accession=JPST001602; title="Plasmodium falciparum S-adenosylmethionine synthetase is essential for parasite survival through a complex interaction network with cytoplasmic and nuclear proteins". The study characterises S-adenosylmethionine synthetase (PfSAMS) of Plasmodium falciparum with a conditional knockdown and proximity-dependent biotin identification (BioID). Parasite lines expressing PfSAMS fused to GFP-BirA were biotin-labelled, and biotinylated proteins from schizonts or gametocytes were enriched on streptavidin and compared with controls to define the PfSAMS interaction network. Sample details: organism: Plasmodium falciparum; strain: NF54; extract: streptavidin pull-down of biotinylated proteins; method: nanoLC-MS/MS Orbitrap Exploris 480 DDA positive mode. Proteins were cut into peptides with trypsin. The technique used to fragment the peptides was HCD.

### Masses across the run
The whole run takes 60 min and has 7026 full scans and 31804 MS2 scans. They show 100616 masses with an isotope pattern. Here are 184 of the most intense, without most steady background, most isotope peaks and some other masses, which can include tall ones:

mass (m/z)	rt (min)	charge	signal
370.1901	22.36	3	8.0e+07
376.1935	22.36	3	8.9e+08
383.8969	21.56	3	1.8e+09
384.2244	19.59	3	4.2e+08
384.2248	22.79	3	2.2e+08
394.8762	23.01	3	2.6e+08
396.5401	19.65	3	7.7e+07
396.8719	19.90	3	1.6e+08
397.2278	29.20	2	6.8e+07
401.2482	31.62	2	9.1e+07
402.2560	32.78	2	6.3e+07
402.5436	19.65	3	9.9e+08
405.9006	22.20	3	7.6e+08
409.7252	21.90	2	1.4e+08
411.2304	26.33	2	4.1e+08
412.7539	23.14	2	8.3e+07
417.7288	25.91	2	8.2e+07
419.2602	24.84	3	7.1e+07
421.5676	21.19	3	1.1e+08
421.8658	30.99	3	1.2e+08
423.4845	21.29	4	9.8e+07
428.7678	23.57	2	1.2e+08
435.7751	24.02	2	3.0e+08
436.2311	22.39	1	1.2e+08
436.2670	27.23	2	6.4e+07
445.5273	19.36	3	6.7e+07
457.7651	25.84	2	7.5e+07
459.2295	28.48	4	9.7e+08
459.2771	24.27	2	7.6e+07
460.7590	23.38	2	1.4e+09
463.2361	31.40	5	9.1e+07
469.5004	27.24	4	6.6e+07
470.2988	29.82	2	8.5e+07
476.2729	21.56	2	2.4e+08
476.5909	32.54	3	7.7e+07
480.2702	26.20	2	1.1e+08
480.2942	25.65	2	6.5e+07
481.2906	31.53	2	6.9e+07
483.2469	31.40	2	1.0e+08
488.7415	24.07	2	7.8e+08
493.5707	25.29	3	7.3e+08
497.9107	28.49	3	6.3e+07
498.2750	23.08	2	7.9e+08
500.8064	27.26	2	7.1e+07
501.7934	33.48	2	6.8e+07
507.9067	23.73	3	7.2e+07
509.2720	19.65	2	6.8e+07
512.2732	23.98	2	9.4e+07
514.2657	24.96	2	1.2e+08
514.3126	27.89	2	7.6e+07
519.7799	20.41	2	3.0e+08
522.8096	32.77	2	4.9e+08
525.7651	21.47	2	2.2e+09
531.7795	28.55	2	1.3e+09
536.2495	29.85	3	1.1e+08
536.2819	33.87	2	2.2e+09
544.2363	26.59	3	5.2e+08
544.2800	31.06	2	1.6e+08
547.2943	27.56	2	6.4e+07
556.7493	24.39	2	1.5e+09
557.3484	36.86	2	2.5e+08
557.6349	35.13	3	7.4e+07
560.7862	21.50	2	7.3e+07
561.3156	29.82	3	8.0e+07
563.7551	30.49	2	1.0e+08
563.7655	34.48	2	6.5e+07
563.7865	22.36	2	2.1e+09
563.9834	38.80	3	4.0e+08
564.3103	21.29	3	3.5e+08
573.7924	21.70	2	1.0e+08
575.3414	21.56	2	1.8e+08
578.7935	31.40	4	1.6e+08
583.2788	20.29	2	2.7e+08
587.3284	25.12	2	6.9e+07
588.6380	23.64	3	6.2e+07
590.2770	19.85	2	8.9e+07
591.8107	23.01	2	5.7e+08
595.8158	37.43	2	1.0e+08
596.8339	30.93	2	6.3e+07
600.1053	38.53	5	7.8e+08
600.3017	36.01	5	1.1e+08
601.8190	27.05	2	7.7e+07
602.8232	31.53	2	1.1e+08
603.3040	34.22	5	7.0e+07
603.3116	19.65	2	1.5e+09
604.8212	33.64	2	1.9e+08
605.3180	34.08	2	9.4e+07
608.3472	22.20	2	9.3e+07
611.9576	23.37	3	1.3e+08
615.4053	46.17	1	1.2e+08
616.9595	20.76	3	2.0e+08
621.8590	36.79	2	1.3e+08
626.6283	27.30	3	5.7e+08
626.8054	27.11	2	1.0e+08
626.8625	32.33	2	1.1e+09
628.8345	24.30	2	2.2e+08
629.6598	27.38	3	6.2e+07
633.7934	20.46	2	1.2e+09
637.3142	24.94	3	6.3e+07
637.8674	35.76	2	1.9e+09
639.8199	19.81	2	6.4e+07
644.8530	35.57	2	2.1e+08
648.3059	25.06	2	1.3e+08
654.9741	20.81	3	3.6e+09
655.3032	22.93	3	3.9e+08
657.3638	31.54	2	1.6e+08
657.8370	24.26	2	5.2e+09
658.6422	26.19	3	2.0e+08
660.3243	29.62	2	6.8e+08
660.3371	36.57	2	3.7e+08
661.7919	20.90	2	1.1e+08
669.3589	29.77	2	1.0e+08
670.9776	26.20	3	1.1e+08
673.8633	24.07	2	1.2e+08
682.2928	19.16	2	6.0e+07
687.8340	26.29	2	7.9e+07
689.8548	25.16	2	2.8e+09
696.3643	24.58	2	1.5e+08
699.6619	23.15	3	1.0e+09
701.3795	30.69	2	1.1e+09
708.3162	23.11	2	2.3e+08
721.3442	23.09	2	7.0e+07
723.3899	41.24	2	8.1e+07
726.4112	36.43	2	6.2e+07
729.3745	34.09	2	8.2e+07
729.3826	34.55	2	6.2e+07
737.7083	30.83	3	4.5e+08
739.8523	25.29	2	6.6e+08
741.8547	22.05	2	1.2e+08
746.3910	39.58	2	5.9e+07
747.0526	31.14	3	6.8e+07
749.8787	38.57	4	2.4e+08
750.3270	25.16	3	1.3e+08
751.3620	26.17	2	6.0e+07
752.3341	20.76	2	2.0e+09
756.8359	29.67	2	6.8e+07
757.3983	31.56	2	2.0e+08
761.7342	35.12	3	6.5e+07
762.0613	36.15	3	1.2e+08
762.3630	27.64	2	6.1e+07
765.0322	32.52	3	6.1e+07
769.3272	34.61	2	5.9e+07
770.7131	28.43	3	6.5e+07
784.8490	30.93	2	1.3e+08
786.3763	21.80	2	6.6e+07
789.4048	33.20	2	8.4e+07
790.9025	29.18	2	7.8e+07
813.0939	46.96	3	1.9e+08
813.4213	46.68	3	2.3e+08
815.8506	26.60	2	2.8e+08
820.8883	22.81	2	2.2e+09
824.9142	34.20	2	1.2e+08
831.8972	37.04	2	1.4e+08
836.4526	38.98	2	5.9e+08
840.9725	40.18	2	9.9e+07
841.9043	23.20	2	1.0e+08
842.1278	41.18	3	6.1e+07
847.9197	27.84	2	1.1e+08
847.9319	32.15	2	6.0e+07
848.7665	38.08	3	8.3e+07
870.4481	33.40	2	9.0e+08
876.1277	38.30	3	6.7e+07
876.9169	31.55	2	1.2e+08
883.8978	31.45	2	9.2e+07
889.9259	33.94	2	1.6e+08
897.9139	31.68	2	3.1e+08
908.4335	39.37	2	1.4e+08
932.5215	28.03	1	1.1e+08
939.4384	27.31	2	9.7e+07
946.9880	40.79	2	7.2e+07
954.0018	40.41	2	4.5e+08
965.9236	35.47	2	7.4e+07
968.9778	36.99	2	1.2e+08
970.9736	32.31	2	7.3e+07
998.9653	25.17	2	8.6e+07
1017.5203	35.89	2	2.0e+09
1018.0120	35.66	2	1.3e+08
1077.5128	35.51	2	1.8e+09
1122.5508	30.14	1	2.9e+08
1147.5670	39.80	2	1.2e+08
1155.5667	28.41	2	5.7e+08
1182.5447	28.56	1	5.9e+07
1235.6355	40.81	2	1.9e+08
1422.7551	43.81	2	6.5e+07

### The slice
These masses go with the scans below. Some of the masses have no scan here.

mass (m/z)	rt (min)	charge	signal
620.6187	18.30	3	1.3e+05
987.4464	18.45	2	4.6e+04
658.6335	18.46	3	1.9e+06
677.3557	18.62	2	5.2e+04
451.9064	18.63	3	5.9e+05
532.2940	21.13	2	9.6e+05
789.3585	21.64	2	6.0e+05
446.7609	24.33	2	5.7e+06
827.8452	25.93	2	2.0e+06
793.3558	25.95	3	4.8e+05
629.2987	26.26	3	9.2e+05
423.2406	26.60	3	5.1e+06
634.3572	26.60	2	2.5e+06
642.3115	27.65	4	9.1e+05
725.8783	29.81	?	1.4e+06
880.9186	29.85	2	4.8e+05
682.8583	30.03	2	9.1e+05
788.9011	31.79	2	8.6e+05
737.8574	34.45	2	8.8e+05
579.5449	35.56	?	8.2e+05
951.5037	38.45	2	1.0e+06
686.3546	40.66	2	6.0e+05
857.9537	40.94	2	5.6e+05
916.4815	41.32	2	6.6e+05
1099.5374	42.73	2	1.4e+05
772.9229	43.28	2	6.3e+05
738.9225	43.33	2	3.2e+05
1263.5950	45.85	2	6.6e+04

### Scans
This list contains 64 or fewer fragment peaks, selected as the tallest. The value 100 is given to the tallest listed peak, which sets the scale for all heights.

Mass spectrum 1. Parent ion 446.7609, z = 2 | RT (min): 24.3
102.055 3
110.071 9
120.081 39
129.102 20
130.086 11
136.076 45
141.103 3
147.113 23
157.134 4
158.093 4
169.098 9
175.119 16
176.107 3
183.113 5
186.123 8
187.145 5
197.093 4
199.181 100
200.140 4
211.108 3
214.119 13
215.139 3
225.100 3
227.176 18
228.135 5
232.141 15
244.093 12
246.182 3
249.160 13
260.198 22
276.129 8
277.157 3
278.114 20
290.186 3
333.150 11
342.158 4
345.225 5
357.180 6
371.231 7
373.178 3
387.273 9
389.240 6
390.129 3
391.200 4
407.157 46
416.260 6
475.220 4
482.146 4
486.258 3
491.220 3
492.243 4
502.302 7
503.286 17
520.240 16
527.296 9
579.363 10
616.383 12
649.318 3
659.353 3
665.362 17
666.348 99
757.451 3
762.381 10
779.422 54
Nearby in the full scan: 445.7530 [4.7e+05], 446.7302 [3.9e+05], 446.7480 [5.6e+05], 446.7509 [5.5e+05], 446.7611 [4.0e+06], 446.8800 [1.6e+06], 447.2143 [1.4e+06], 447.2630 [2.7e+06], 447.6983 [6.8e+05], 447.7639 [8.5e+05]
Matched peaks: y1 at 147.113; y2 at 260.198; y3 at 389.240; y4 at 503.286; y5 at 666.348; b2 at 227.176; y1-H2O at 129.102; y1-NH3 at 130.086; y3-H2O at 371.231; y4-NH3 at 486.258; y5-NH3 at 649.318; a2 at 199.181; int(NE) at 244.093; int(LY-CO) at 249.160; int(LY) at 277.157; int(YN) at 278.114; int(NEI) at 357.180; int(LYN) at 391.200; int(YNE) at 407.157; int(LYNE) at 520.240; imm(E) at 102.055; imm(Y) at 136.076
Match: LLYNEIK
Assignment confidence: fairly confident
Not ruled out: ILYNELK (doubtful)
The sequence fits with Ile and with Leu.

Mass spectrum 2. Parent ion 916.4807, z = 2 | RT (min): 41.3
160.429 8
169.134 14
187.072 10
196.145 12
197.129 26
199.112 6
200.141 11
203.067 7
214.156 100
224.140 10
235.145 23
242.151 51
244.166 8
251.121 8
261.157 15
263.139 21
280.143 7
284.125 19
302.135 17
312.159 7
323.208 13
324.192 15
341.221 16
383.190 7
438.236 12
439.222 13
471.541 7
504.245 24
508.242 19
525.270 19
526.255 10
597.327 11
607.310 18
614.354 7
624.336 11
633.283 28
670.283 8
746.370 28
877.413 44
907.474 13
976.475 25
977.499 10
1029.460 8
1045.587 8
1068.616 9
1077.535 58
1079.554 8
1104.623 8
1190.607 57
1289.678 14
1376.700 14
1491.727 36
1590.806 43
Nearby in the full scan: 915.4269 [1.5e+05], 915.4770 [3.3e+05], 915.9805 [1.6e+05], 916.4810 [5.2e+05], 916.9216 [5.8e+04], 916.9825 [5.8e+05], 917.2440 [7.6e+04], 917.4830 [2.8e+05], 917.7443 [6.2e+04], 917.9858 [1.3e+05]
Matched peaks: y2 at 261.157; y4 at 504.245; y5 at 633.283; y6 at 746.370; y7 at 877.413; y8 at 976.475; y9 at 1077.535; y10 at 1190.607; y11 at 1289.678; y12 at 1376.700; y13 at 1491.727; y14 at 1590.806; b2 at 242.151; b3 at 341.221; b2-H2O at 224.140; b3-H2O at 323.208; b3-NH3 at 324.192; b4-H2O at 438.236; b4-NH3 at 439.222; b5-H2O at 525.270; b5-NH3 at 526.255; b6-H2O at 624.336; a2 at 214.156; p-H2O^2 at 907.474; int(DS) at 203.067; int(VDS-H2O) at 284.125; int(VDS) at 302.135
Match: QIVDSVLTVMLENENK
Assignment confidence: confident
Not ruled out: none found

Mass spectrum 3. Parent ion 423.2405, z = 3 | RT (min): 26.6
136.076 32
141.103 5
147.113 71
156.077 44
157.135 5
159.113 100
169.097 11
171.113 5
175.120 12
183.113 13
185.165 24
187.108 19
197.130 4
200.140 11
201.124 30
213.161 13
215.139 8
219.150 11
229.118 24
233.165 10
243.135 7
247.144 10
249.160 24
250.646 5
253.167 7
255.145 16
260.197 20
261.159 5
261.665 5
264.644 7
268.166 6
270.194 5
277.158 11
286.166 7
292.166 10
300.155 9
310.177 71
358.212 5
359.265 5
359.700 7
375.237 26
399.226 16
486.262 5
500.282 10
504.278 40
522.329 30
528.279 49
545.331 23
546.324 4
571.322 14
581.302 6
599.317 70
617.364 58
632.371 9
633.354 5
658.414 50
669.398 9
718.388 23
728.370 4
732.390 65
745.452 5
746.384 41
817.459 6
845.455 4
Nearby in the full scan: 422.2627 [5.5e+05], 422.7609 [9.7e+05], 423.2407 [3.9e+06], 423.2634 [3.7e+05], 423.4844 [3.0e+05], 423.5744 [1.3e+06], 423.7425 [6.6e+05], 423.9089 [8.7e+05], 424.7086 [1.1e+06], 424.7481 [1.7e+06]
Matched peaks: y1 at 147.113; y2 at 310.177; y4 at 522.329; y4^2 at 261.665; y5 at 669.398; b2 at 270.194; b4 at 528.279; b4^2 at 264.644; b5 at 599.317; b6 at 746.384; b7 at 845.455; y2-H2O at 292.166; b2-NH3 at 253.167; b5-H2O at 581.302; b6-H2O at 728.370; a4 at 500.282; a5 at 571.322; a6 at 718.388; a7 at 817.459; imm(Y) at 136.076
Match: LREEAFVIYK
Assignment confidence: confident
Not ruled out: none found

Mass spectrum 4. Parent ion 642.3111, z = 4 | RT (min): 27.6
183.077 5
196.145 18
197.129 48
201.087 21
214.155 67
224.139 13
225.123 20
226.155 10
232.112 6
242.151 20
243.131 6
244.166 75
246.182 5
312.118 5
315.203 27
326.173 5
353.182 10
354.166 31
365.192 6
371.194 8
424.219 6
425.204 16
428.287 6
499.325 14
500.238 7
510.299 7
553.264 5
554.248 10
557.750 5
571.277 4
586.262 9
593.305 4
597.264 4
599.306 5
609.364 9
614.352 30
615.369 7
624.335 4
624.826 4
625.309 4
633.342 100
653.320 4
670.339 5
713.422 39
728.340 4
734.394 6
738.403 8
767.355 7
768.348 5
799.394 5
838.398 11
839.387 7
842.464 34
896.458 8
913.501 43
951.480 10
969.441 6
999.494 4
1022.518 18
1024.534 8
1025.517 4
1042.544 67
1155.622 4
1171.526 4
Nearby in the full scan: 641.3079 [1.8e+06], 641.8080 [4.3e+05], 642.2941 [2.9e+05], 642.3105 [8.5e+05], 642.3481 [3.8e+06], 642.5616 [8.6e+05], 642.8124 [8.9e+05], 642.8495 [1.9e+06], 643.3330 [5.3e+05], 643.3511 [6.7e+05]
Matched peaks: y2 at 246.182; y4 at 510.299; y5 at 609.364; y6 at 738.403; b3 at 365.192; b5 at 593.305
Match: VQHLDVEKDEMDQNFEVTYVK
Assignment confidence: fairly confident
Not ruled out: none found
Likely also present: QIEAEVDALAPK [z=2] - b2 at 242.151; y2 at 244.166; y3 at 315.203; b3 at 371.194; y4 at 428.287; y5 at 499.325; b5 at 571.277; y6 at 614.352; b6 at 670.339; y7 at 713.422; y8 at 842.464; y9 at 913.501; y10 at 1042.544; y11 at 1155.622

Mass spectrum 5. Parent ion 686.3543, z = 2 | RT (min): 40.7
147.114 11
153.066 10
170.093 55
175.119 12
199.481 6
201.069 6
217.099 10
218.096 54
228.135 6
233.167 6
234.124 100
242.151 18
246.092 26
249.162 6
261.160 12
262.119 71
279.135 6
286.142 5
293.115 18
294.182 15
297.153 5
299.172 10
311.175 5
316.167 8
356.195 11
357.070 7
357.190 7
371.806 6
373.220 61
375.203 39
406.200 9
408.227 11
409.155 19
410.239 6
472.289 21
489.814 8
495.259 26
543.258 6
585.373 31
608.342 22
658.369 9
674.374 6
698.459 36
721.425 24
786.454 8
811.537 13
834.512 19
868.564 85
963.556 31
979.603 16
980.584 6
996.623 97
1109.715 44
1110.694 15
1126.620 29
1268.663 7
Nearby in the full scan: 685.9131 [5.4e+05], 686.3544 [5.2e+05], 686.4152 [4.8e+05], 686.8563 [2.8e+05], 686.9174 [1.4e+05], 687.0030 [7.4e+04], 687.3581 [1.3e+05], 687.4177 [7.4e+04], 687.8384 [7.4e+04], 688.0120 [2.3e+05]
Matched peaks: y1 at 147.114; y2 at 294.182; y3 at 408.227; y4 at 495.259; y5 at 608.342; y6 at 721.425; y7 at 834.512; y8 at 963.556; y9 at 1126.620; b2 at 246.092; b3 at 409.155; a2 at 218.096; int(YEI) at 406.200
Match: NMYEILLSNFK
Assignment confidence: confident
Not ruled out: none found
Likely also present: NFIQGLILVPTR [z=2] - y1 at 175.119; b2 at 262.119; y3 at 373.220; b3 at 375.203; y4 at 472.289; y5 at 585.373; y6 at 698.459; b7 at 786.454; y8 at 868.564; y9 at 996.623; y10 at 1109.715

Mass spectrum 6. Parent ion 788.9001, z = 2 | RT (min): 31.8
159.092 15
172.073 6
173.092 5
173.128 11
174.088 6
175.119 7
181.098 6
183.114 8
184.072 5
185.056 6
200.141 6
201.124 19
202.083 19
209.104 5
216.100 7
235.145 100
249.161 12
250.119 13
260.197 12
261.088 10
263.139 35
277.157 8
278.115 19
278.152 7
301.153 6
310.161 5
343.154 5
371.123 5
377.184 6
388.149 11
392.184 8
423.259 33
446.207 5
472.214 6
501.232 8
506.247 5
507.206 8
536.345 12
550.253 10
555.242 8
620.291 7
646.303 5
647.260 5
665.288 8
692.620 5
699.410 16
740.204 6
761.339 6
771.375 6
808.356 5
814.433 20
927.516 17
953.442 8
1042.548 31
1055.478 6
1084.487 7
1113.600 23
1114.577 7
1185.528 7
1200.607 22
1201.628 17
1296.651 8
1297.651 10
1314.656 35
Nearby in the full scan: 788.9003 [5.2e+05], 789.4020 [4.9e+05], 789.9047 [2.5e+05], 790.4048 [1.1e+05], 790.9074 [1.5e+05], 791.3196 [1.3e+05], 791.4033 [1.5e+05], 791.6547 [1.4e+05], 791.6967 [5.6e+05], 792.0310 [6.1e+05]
Matched peaks: y2 at 260.197; y3 at 423.259; y4 at 536.345; y5 at 699.410; y6 at 814.433; y7 at 927.516; y8 at 1042.548; y9 at 1113.600; y10 at 1200.607; y11 at 1314.656; b2 at 263.139; b3 at 377.184; y11-H2O at 1296.651; y11-NH3 at 1297.651; b4-H2O at 446.207; a2 at 235.145; int(NS-CO) at 174.088; int(NS-H2O) at 184.072; int(NS) at 202.083; int(YI-CO) at 249.161; int(YN-CO) at 250.119; int(YI) at 277.157; int(YN) at 278.115; int(NSAD) at 388.149; int(IDY) at 392.184; int(DIDY) at 507.206; int(DYIY) at 555.242
Match: VYNSADIDYIYIK
Assignment confidence: confident
Not ruled out: none found

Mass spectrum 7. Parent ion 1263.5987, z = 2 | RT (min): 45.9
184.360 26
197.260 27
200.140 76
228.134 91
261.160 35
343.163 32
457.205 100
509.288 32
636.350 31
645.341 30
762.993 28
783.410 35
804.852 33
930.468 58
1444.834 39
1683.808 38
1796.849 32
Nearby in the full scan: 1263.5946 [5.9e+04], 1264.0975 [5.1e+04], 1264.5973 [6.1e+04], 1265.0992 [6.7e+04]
Matched peaks: y2 at 261.160; y6 at 783.410; y7 at 930.468; y13 at 1683.808; y14 at 1796.849; b2 at 228.134; b4 at 457.205; a2 at 200.140; int(IND) at 343.163
Match: NINDIC[+57.0215]INNNTYFFFDFINK
Assignment confidence: fairly confident
Not ruled out: none found

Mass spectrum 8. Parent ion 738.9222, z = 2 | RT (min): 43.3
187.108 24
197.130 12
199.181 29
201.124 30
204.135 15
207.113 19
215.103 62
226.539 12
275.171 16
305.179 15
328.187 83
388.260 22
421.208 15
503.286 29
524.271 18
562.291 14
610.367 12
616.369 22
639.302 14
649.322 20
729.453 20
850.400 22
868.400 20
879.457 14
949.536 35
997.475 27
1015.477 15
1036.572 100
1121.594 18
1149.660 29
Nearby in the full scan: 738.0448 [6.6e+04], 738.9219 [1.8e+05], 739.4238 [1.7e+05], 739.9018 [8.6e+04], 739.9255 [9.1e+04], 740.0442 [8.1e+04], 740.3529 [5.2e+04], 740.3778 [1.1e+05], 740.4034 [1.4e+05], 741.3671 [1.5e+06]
Matched peaks: y2 at 204.135; y3 at 275.171; y4 at 388.260; y5 at 503.286; y6 at 616.369; y7 at 729.453; y9 at 949.536; y10 at 1036.572; y11 at 1149.660; b2 at 215.103; b3 at 328.187; a2 at 187.108; int(IS) at 201.124; int(ISGY) at 421.208
Match: VDLISGYILDIAGK
Assignment confidence: confident
Not ruled out: none found

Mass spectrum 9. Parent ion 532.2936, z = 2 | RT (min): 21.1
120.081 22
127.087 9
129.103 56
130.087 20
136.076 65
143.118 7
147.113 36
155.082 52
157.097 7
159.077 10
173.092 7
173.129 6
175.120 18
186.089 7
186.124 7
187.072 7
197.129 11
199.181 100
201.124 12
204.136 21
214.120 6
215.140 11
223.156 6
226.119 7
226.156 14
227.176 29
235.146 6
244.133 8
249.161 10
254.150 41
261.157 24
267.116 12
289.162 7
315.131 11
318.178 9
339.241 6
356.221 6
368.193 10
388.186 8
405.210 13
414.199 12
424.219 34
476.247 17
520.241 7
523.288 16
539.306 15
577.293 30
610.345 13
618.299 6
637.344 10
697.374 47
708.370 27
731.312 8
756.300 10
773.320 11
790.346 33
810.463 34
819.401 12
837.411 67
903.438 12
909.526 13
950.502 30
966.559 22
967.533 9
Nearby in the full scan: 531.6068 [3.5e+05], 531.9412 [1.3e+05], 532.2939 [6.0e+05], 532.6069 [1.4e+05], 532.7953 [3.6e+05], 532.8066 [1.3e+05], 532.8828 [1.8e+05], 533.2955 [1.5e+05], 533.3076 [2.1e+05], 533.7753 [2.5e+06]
Matched peaks: y1 at 147.113; y2 at 261.157; y3 at 424.219; y4 at 523.288; y6 at 708.370; y7 at 837.411; y8 at 950.502; b2 at 227.176; b3 at 356.221; y1-H2O at 129.103; y1-NH3 at 130.087; y2-NH3 at 244.133; y7-H2O at 819.401; a2 at 199.181; int(EAN) at 315.131; int(EANV) at 414.199; imm(Y) at 136.076
Match: ILEANVYNK
Assignment confidence: confident
Not ruled out: none found

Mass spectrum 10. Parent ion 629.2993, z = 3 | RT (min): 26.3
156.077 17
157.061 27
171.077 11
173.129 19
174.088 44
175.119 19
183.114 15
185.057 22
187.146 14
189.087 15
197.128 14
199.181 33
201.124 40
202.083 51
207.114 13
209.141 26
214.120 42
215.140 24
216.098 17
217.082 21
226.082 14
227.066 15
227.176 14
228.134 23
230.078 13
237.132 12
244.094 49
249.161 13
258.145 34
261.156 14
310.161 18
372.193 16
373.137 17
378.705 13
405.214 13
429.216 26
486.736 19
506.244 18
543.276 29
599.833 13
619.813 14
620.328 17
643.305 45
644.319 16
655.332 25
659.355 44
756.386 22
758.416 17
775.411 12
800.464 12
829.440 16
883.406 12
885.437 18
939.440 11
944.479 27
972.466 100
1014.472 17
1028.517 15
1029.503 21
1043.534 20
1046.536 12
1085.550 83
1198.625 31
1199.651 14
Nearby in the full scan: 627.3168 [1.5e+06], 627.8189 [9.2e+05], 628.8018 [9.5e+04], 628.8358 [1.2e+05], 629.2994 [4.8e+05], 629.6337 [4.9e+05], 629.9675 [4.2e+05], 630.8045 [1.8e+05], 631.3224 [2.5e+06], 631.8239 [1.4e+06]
Matched peaks: y4 at 506.244; y5 at 643.305; y6 at 756.386; y6^2 at 378.705; y7 at 885.437; y8 at 972.466; y8^2 at 486.736; y9 at 1085.550; y9^2 at 543.276; y10 at 1198.625; b2 at 202.083; y2-H2O at 258.145; y11-NH3^2 at 655.332; b2-NH3 at 185.057; a2 at 174.088; int(EDQ) at 373.137
Match: NSNEDQILSEIHETEK
Assignment confidence: confident
Not ruled out: none found

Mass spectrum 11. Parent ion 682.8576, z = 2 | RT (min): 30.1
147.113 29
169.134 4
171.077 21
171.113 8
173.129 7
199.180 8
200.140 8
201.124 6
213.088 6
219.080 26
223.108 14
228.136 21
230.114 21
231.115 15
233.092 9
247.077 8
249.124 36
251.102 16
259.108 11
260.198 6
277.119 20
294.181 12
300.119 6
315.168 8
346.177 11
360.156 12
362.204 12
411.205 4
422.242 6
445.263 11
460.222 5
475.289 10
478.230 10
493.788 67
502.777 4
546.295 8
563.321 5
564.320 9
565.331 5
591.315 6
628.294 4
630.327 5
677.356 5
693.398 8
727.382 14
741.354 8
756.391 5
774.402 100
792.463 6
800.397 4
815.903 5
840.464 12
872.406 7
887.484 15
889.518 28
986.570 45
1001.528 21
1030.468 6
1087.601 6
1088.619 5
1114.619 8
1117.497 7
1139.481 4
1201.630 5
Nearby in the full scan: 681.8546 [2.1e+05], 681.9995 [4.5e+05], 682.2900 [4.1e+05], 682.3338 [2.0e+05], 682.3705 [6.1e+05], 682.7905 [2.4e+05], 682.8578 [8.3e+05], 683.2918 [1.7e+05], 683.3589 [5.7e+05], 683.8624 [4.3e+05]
Matched peaks: y1 at 147.113; y3 at 362.204; y4 at 475.289; y7 at 774.402; y8 at 887.484; y9 at 1001.528; y10 at 1114.619; b2 at 251.102; b4 at 478.230; b5 at 591.315; y7-H2O at 756.391; b2-H2O at 233.092; b3-H2O at 346.177; b4-H2O at 460.222; a2 at 223.108; a5 at 563.321; int(PSD) at 300.119; int(SLN) at 315.168; int(PSDLSQ) at 628.294
Match: YSLNLPSDLSQK
Assignment confidence: confident
Not ruled out: none found

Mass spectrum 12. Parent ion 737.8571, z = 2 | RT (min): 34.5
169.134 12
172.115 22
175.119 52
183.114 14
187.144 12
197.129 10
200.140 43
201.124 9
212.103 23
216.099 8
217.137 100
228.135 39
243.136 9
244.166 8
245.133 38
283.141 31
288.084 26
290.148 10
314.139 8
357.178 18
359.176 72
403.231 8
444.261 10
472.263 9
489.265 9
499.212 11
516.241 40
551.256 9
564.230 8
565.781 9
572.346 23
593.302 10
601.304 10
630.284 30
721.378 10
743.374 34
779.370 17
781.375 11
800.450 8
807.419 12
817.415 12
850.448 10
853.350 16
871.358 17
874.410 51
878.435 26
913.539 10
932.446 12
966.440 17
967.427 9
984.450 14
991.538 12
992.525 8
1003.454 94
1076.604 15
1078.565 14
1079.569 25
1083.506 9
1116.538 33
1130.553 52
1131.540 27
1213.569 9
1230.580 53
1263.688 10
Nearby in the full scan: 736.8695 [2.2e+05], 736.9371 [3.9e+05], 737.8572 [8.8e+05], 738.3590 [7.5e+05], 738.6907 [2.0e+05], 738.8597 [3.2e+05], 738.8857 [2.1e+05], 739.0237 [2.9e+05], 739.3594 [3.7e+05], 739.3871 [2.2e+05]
Matched peaks: y1 at 175.119; y2 at 290.148; y4 at 516.241; y5 at 630.284; y6 at 743.374; y7 at 874.410; y8 at 1003.454; y9 at 1116.538; y10 at 1230.580; b2 at 245.133; b3 at 359.176; b4 at 472.263; b5 at 601.304; y4-NH3 at 499.212; y10-NH3 at 1213.569; a2 at 217.137; int(IN-CO) at 200.140; int(NP) at 212.103; int(IN) at 228.135; int(IE) at 243.136; int(NIE) at 357.178
Match: MINIEMLNPEDR
Assignment confidence: confident
Not ruled out: none found

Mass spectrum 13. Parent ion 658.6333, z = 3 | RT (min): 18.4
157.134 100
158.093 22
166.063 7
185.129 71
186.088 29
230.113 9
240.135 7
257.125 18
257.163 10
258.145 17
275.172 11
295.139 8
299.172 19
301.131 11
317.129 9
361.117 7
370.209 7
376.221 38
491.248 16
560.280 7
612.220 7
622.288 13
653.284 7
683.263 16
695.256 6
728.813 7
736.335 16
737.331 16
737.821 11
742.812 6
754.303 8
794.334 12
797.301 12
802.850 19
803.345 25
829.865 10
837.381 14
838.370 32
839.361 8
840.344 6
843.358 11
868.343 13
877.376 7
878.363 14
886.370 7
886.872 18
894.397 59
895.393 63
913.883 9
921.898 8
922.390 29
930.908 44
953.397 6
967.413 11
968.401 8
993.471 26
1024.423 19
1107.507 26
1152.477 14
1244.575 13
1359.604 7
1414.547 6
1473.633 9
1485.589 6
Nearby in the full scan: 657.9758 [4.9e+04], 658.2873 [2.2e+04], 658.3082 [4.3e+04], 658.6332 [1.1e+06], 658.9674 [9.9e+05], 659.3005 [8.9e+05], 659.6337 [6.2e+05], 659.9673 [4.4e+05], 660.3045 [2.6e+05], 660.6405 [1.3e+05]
Matched peaks: y2 at 275.172; y3 at 376.221; y4 at 491.248; y5 at 622.288; y6 at 736.335; y7 at 837.381; y8 at 894.397; y9 at 993.471; y10 at 1107.507; y11 at 1244.575; y12 at 1359.604; y13 at 1473.633; y13^2 at 737.331; y14^2 at 802.850; y15^2 at 838.370; y16^2 at 895.393; y17^2 at 930.908; b2 at 185.129; b3 at 299.172; b4 at 370.209; y2-H2O at 257.163; y2-NH3 at 258.145; y8-NH3 at 877.376; y13-NH3^2 at 728.813; y14-NH3^2 at 794.334; y15-NH3^2 at 829.865; y16-H2O^2 at 886.370; y16-NH3^2 at 886.872; y17-H2O^2 at 921.898; y17-NH3^2 at 922.390; a2 at 157.134; int(AN-CO) at 158.093; int(AN) at 186.088; int(TQ) at 230.113; int(ANA) at 257.125; int(NAM) at 317.129; int(MND) at 361.117; y14^2 M+1 at 803.345
Match: IANAMNDHNVGTNMDTQK
Assignment confidence: confident
Not ruled out: none found

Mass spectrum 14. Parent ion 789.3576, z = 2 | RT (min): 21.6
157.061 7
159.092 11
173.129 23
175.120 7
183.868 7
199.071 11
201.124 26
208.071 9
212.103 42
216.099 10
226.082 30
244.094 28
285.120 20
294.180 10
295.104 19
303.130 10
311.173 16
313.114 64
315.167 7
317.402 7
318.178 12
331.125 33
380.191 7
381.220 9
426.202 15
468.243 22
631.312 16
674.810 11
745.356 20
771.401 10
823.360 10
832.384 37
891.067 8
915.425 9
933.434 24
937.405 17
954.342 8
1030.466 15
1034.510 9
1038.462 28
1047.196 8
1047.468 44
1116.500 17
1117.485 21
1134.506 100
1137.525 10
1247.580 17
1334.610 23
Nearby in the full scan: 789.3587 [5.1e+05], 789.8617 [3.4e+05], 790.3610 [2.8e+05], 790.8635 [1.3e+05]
Matched peaks: y2 at 294.180; y3 at 381.220; y4 at 468.243; y5 at 631.312; y6 at 745.356; y7 at 832.384; y8 at 933.434; y9 at 1047.468; y10 at 1134.506; y11 at 1247.580; y12 at 1334.610; b2 at 244.094; b3 at 331.125; y8-H2O at 915.425; y9-NH3 at 1030.466; y10-H2O at 1116.500; y10-NH3 at 1117.485; b2-H2O at 226.082; b3-H2O at 313.114; b4-H2O at 426.202; a2 at 216.099; a3 at 303.130; int(SL-CO) at 173.129; int(SL) at 201.124; int(NSL) at 315.167
Match: ENSLSNTSNYSSFK
Assignment confidence: confident
Not ruled out: none found

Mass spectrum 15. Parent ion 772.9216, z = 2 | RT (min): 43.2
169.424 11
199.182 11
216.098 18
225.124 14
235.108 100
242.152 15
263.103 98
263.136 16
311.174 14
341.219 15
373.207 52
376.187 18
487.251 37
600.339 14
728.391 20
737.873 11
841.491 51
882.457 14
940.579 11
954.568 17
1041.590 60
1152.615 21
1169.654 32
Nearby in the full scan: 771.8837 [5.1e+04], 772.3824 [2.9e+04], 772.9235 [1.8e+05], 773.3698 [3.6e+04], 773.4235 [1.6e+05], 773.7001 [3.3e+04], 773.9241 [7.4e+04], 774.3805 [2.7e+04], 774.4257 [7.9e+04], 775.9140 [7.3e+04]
Matched peaks: y3 at 373.207; y4 at 487.251; y5 at 600.339; y6 at 728.391; y7 at 841.491; y8 at 954.568; y9 at 1041.590; y10 at 1169.654; b2 at 263.103; b3 at 376.187; y10-NH3 at 1152.615; a2 at 235.108; int(QS) at 216.098; int(IQ) at 242.152
Match: DFIQSLLQINPEK
Assignment confidence: confident
Not ruled out: none found

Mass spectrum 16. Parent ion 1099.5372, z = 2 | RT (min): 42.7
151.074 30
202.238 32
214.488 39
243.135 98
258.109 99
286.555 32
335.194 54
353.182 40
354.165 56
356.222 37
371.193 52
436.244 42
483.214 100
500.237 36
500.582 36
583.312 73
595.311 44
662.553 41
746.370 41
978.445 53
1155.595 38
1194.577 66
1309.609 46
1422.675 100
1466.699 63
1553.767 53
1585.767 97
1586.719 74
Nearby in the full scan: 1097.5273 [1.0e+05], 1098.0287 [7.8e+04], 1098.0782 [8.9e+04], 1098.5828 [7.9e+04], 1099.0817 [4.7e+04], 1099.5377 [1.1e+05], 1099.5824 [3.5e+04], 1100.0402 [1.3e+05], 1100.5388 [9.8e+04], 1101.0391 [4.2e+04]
Matched peaks: y3 at 335.194; y4 at 436.244; y5 at 583.312; y6 at 746.370; y10 at 1194.577; y11 at 1309.609; y12 at 1422.675; y13 at 1585.767; b2 at 258.109; b3 at 371.193; b4 at 500.237; b3-H2O at 353.182; b3-NH3 at 354.165; b4-NH3 at 483.214; b5-H2O at 595.311; int(EL) at 243.135; int(LEI) at 356.222
Match: QELEIYLDGVEYYFTTSK
Assignment confidence: confident
Not ruled out: none found

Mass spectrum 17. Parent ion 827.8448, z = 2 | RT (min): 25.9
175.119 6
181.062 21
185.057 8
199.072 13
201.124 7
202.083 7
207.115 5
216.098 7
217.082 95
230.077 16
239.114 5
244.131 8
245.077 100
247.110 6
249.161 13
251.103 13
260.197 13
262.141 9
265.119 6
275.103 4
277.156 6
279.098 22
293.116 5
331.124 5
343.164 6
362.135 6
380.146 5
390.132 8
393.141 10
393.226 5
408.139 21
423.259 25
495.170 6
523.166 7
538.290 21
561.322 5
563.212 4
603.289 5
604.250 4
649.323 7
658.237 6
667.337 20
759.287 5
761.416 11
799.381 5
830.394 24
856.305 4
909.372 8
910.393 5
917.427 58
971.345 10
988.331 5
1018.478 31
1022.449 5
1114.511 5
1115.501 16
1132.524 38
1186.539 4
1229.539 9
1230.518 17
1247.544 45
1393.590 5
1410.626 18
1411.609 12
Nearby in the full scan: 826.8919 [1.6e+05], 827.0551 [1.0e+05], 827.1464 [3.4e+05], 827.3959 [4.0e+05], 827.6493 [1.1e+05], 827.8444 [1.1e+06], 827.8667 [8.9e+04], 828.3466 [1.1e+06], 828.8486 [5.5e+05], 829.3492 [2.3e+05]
Matched peaks: y2 at 260.197; y3 at 423.259; y4 at 538.290; y5 at 667.337; y6 at 830.394; y7 at 917.427; y8 at 1018.478; y9 at 1132.524; y10 at 1247.544; y11 at 1410.626; b2 at 245.077; b3 at 408.139; b4 at 523.166; y5-H2O at 649.323; y9-H2O at 1114.511; y9-NH3 at 1115.501; y10-H2O at 1229.539; y10-NH3 at 1230.518; y11-NH3 at 1393.590; b3-H2O at 390.132; b8-NH3 at 971.345; a2 at 217.082; a3 at 380.146; a4 at 495.170; int(DN-CO) at 202.083; int(NT) at 216.098; int(DN) at 230.077; int(YI-CO) at 249.161; int(SY) at 251.103; int(EY-CO) at 265.119; int(EY-H2O) at 275.103; int(YI) at 277.156; int(YD) at 279.098; int(EY) at 293.116; int(DNT) at 331.124; int(YDN) at 393.141
Match: DEYDNTSYEDYIK
Assignment confidence: confident
Not ruled out: none found

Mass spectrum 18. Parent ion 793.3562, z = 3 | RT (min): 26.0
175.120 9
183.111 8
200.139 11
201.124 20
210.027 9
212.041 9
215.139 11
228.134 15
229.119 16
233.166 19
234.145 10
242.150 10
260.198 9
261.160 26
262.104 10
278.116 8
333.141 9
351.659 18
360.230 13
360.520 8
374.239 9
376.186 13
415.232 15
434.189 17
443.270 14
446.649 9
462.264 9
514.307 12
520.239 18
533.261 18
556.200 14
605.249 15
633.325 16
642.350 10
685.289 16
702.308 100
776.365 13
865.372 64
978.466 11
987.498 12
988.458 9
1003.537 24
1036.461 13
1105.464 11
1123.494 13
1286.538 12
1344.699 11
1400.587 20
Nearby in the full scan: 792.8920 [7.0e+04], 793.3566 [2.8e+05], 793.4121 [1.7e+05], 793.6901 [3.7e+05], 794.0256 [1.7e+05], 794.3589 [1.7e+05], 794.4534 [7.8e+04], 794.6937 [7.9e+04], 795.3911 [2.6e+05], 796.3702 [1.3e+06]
Matched peaks: y3 at 376.186; y5 at 605.249; y6 at 702.308; y6^2 at 351.659; y7 at 865.372; y8 at 978.466; b4 at 520.239; b5 at 633.325; b9 at 1036.461; b10 at 1123.494; b11 at 1286.538; b12 at 1400.587; y6-NH3 at 685.289; b10-H2O at 1105.464; int(IN-CO) at 200.139; int(IN) at 228.134; int(FI-CO) at 233.166; int(FI) at 261.160; int(YN) at 278.116; int(PNDND) at 556.200
Match: KEDFINSSDSYNIYPNDNDK
Assignment confidence: confident
Not ruled out: none found

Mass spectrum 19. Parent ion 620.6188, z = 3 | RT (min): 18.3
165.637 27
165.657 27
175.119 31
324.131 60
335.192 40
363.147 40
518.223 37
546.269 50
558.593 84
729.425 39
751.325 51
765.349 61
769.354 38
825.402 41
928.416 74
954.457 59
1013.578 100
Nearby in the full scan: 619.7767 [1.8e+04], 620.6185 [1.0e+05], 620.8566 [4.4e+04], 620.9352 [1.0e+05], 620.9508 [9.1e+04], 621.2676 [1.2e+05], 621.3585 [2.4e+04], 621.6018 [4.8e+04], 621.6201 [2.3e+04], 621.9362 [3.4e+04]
Matched peaks: y3 at 335.192; y7 at 825.402; y8 at 954.457; y9^2 at 546.269; y14^3 at 558.593; b3 at 324.131; b9^2 at 518.223; b7-H2O at 751.325
Match: DAHMNSLHENYNVSTK
Assignment confidence: fairly confident
Not ruled out: none found

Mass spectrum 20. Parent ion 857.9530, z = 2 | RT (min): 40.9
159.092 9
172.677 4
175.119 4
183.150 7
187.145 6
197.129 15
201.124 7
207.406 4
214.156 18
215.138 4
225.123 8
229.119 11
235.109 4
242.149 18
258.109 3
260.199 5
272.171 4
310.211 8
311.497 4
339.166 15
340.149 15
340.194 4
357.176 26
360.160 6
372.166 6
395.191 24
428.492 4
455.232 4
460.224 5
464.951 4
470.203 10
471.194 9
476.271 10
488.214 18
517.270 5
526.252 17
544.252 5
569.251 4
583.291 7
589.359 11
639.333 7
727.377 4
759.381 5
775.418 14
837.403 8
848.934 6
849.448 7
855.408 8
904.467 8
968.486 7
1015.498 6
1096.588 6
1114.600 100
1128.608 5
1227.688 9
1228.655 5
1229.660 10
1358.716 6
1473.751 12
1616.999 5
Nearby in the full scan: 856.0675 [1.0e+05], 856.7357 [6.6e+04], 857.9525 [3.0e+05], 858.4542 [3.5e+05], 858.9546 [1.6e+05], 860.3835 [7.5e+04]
Matched peaks: y2 at 260.199; y4 at 476.271; y5 at 589.359; y7 at 775.418; y8 at 904.467; y10 at 1114.600; y11 at 1227.688; y12 at 1358.716; y13 at 1473.751; b2 at 242.149; b3 at 357.176; b4 at 488.214; y10-H2O at 1096.588; b2-NH3 at 225.123; b3-H2O at 339.166; b3-NH3 at 340.149; b4-H2O at 470.203; b4-NH3 at 471.194; b5-H2O at 583.291; a2 at 214.156; a4 at 460.224; p-H2O^2 at 848.934; p-NH3^2 at 849.448; int(IS) at 201.124; int(LD) at 229.119; int(LDM) at 360.160; int(PLEAD) at 526.252; int(PLEADI) at 639.333
Match: QLDMLPLEADISEIK
Assignment confidence: confident
Not ruled out: none found

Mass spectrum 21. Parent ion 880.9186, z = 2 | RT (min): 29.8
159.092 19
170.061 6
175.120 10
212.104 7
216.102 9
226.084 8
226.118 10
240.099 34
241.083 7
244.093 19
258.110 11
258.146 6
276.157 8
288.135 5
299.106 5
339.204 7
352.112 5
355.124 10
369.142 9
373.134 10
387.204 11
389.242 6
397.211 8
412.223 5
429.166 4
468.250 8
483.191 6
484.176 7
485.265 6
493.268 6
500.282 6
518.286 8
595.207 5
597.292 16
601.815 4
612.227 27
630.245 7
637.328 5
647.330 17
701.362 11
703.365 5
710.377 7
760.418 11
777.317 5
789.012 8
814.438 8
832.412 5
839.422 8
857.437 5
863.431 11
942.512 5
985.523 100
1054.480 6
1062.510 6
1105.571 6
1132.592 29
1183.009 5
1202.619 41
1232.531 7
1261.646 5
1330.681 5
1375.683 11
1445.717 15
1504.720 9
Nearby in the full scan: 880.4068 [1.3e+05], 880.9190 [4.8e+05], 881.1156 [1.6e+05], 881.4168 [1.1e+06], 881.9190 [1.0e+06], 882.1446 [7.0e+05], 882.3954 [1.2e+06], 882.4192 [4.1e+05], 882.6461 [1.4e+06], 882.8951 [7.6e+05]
Matched peaks: y1 at 175.120; y3 at 387.204; y4 at 500.282; y6 at 701.362; y7 at 814.438; y8 at 942.512; y9 at 1105.571; y10 at 1202.619; y10^2 at 601.815; y11^2 at 637.328; y12 at 1330.681; y13 at 1445.717; y5-NH3 at 597.292; a2 at 288.135; int(GAP) at 226.118; int(N[+0.9840]GA) at 244.093; int(EN[+0.9840]GA) at 373.134; int(SNLP) at 412.223; imm(W) at 159.092
Match: WEN[+0.9840]GAPYQLSNLPDR
Assignment confidence: confident
Not ruled out: none found

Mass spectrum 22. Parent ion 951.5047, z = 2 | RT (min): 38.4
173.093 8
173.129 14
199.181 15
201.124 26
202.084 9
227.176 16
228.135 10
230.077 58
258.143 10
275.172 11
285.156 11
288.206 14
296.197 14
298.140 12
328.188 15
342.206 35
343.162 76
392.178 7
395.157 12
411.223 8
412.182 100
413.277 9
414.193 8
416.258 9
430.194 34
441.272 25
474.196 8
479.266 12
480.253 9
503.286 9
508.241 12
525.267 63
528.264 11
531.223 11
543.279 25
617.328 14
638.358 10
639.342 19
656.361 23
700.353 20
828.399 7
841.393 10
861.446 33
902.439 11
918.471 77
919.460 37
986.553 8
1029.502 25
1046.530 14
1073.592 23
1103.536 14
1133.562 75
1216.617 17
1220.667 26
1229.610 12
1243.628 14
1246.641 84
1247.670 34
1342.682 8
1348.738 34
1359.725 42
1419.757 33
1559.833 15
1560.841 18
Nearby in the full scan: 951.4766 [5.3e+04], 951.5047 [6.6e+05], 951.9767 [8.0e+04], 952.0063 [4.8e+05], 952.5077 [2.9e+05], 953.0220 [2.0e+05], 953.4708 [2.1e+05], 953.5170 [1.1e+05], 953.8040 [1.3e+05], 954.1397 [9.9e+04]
Matched peaks: y2 at 275.172; y4 at 503.286; y5 at 617.328; y7 at 861.446; y8 at 918.471; y9 at 1046.530; y10 at 1133.562; y11 at 1246.641; y12 at 1359.725; y14 at 1559.833; b2 at 230.077; b3 at 343.162; b4 at 430.194; b5 at 543.279; b6 at 656.361; y2-NH3 at 258.143; y9-NH3 at 1029.502; y11-NH3 at 1229.610; b4-H2O at 412.182; b5-H2O at 525.267; b6-H2O at 638.358; b6-NH3 at 639.342; a2 at 202.084; int(LS-CO) at 173.129; int(II-CO) at 199.181; int(LS) at 201.124; int(II) at 227.176; int(PFND) at 474.196; y14 M+1 at 1560.841
Match: NDLSIIISQGPFNDIQK
Assignment confidence: confident
Not ruled out: none found

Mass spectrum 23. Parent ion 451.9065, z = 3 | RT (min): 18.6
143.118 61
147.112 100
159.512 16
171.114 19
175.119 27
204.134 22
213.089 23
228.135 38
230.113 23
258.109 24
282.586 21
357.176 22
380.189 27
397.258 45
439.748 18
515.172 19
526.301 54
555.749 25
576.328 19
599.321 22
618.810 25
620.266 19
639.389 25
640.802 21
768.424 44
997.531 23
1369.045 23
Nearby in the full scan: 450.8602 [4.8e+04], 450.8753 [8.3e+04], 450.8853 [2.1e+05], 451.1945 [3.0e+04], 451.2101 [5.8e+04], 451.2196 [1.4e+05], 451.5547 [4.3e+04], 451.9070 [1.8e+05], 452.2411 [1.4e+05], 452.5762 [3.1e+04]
Matched peaks: y1 at 147.112; y3 at 397.258; y4 at 526.301; y5 at 639.389; y6 at 768.424; y8 at 997.531; b2 at 228.135; b3 at 357.176; y7-H2O^2 at 439.748; y10-H2O^2 at 618.810; int(TQ) at 230.113; int(QE) at 258.109
Match: VQETQEIEHIK
Assignment confidence: confident
Not ruled out: none found

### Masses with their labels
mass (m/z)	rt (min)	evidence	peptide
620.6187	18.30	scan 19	DAHMNSLHENYNVSTK
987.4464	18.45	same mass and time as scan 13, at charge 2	IANAMNDHNVGTNMDTQK
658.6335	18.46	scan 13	IANAMNDHNVGTNMDTQK
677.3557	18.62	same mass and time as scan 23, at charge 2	VQETQEIEHIK
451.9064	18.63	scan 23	VQETQEIEHIK
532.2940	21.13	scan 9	ILEANVYNK
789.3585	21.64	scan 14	ENSLSNTSNYSSFK
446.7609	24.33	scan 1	LLYNEIK
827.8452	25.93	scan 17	DEYDNTSYEDYIK
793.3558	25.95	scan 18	KEDFINSSDSYNIYPNDNDK
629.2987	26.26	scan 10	NSNEDQILSEIHETEK
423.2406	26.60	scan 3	LREEAFVIYK
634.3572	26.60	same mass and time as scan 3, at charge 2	LREEAFVIYK
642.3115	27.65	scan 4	VQHLDVEKDEMDQNFEVTYVK
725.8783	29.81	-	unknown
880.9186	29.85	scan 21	WEN[+0.9840]GAPYQLSNLPDR
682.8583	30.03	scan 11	YSLNLPSDLSQK
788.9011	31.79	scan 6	VYNSADIDYIYIK
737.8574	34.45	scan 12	MINIEMLNPEDR
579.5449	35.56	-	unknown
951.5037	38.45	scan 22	NDLSIIISQGPFNDIQK
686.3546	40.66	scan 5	NMYEILLSNFK
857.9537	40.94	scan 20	QLDMLPLEADISEIK
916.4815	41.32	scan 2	QIVDSVLTVMLENENK
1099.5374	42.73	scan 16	QELEIYLDGVEYYFTTSK
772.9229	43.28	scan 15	DFIQSLLQINPEK
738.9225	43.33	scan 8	VDLISGYILDIAGK
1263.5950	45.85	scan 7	NINDIC[+57.0215]INNNTYFFFDFINK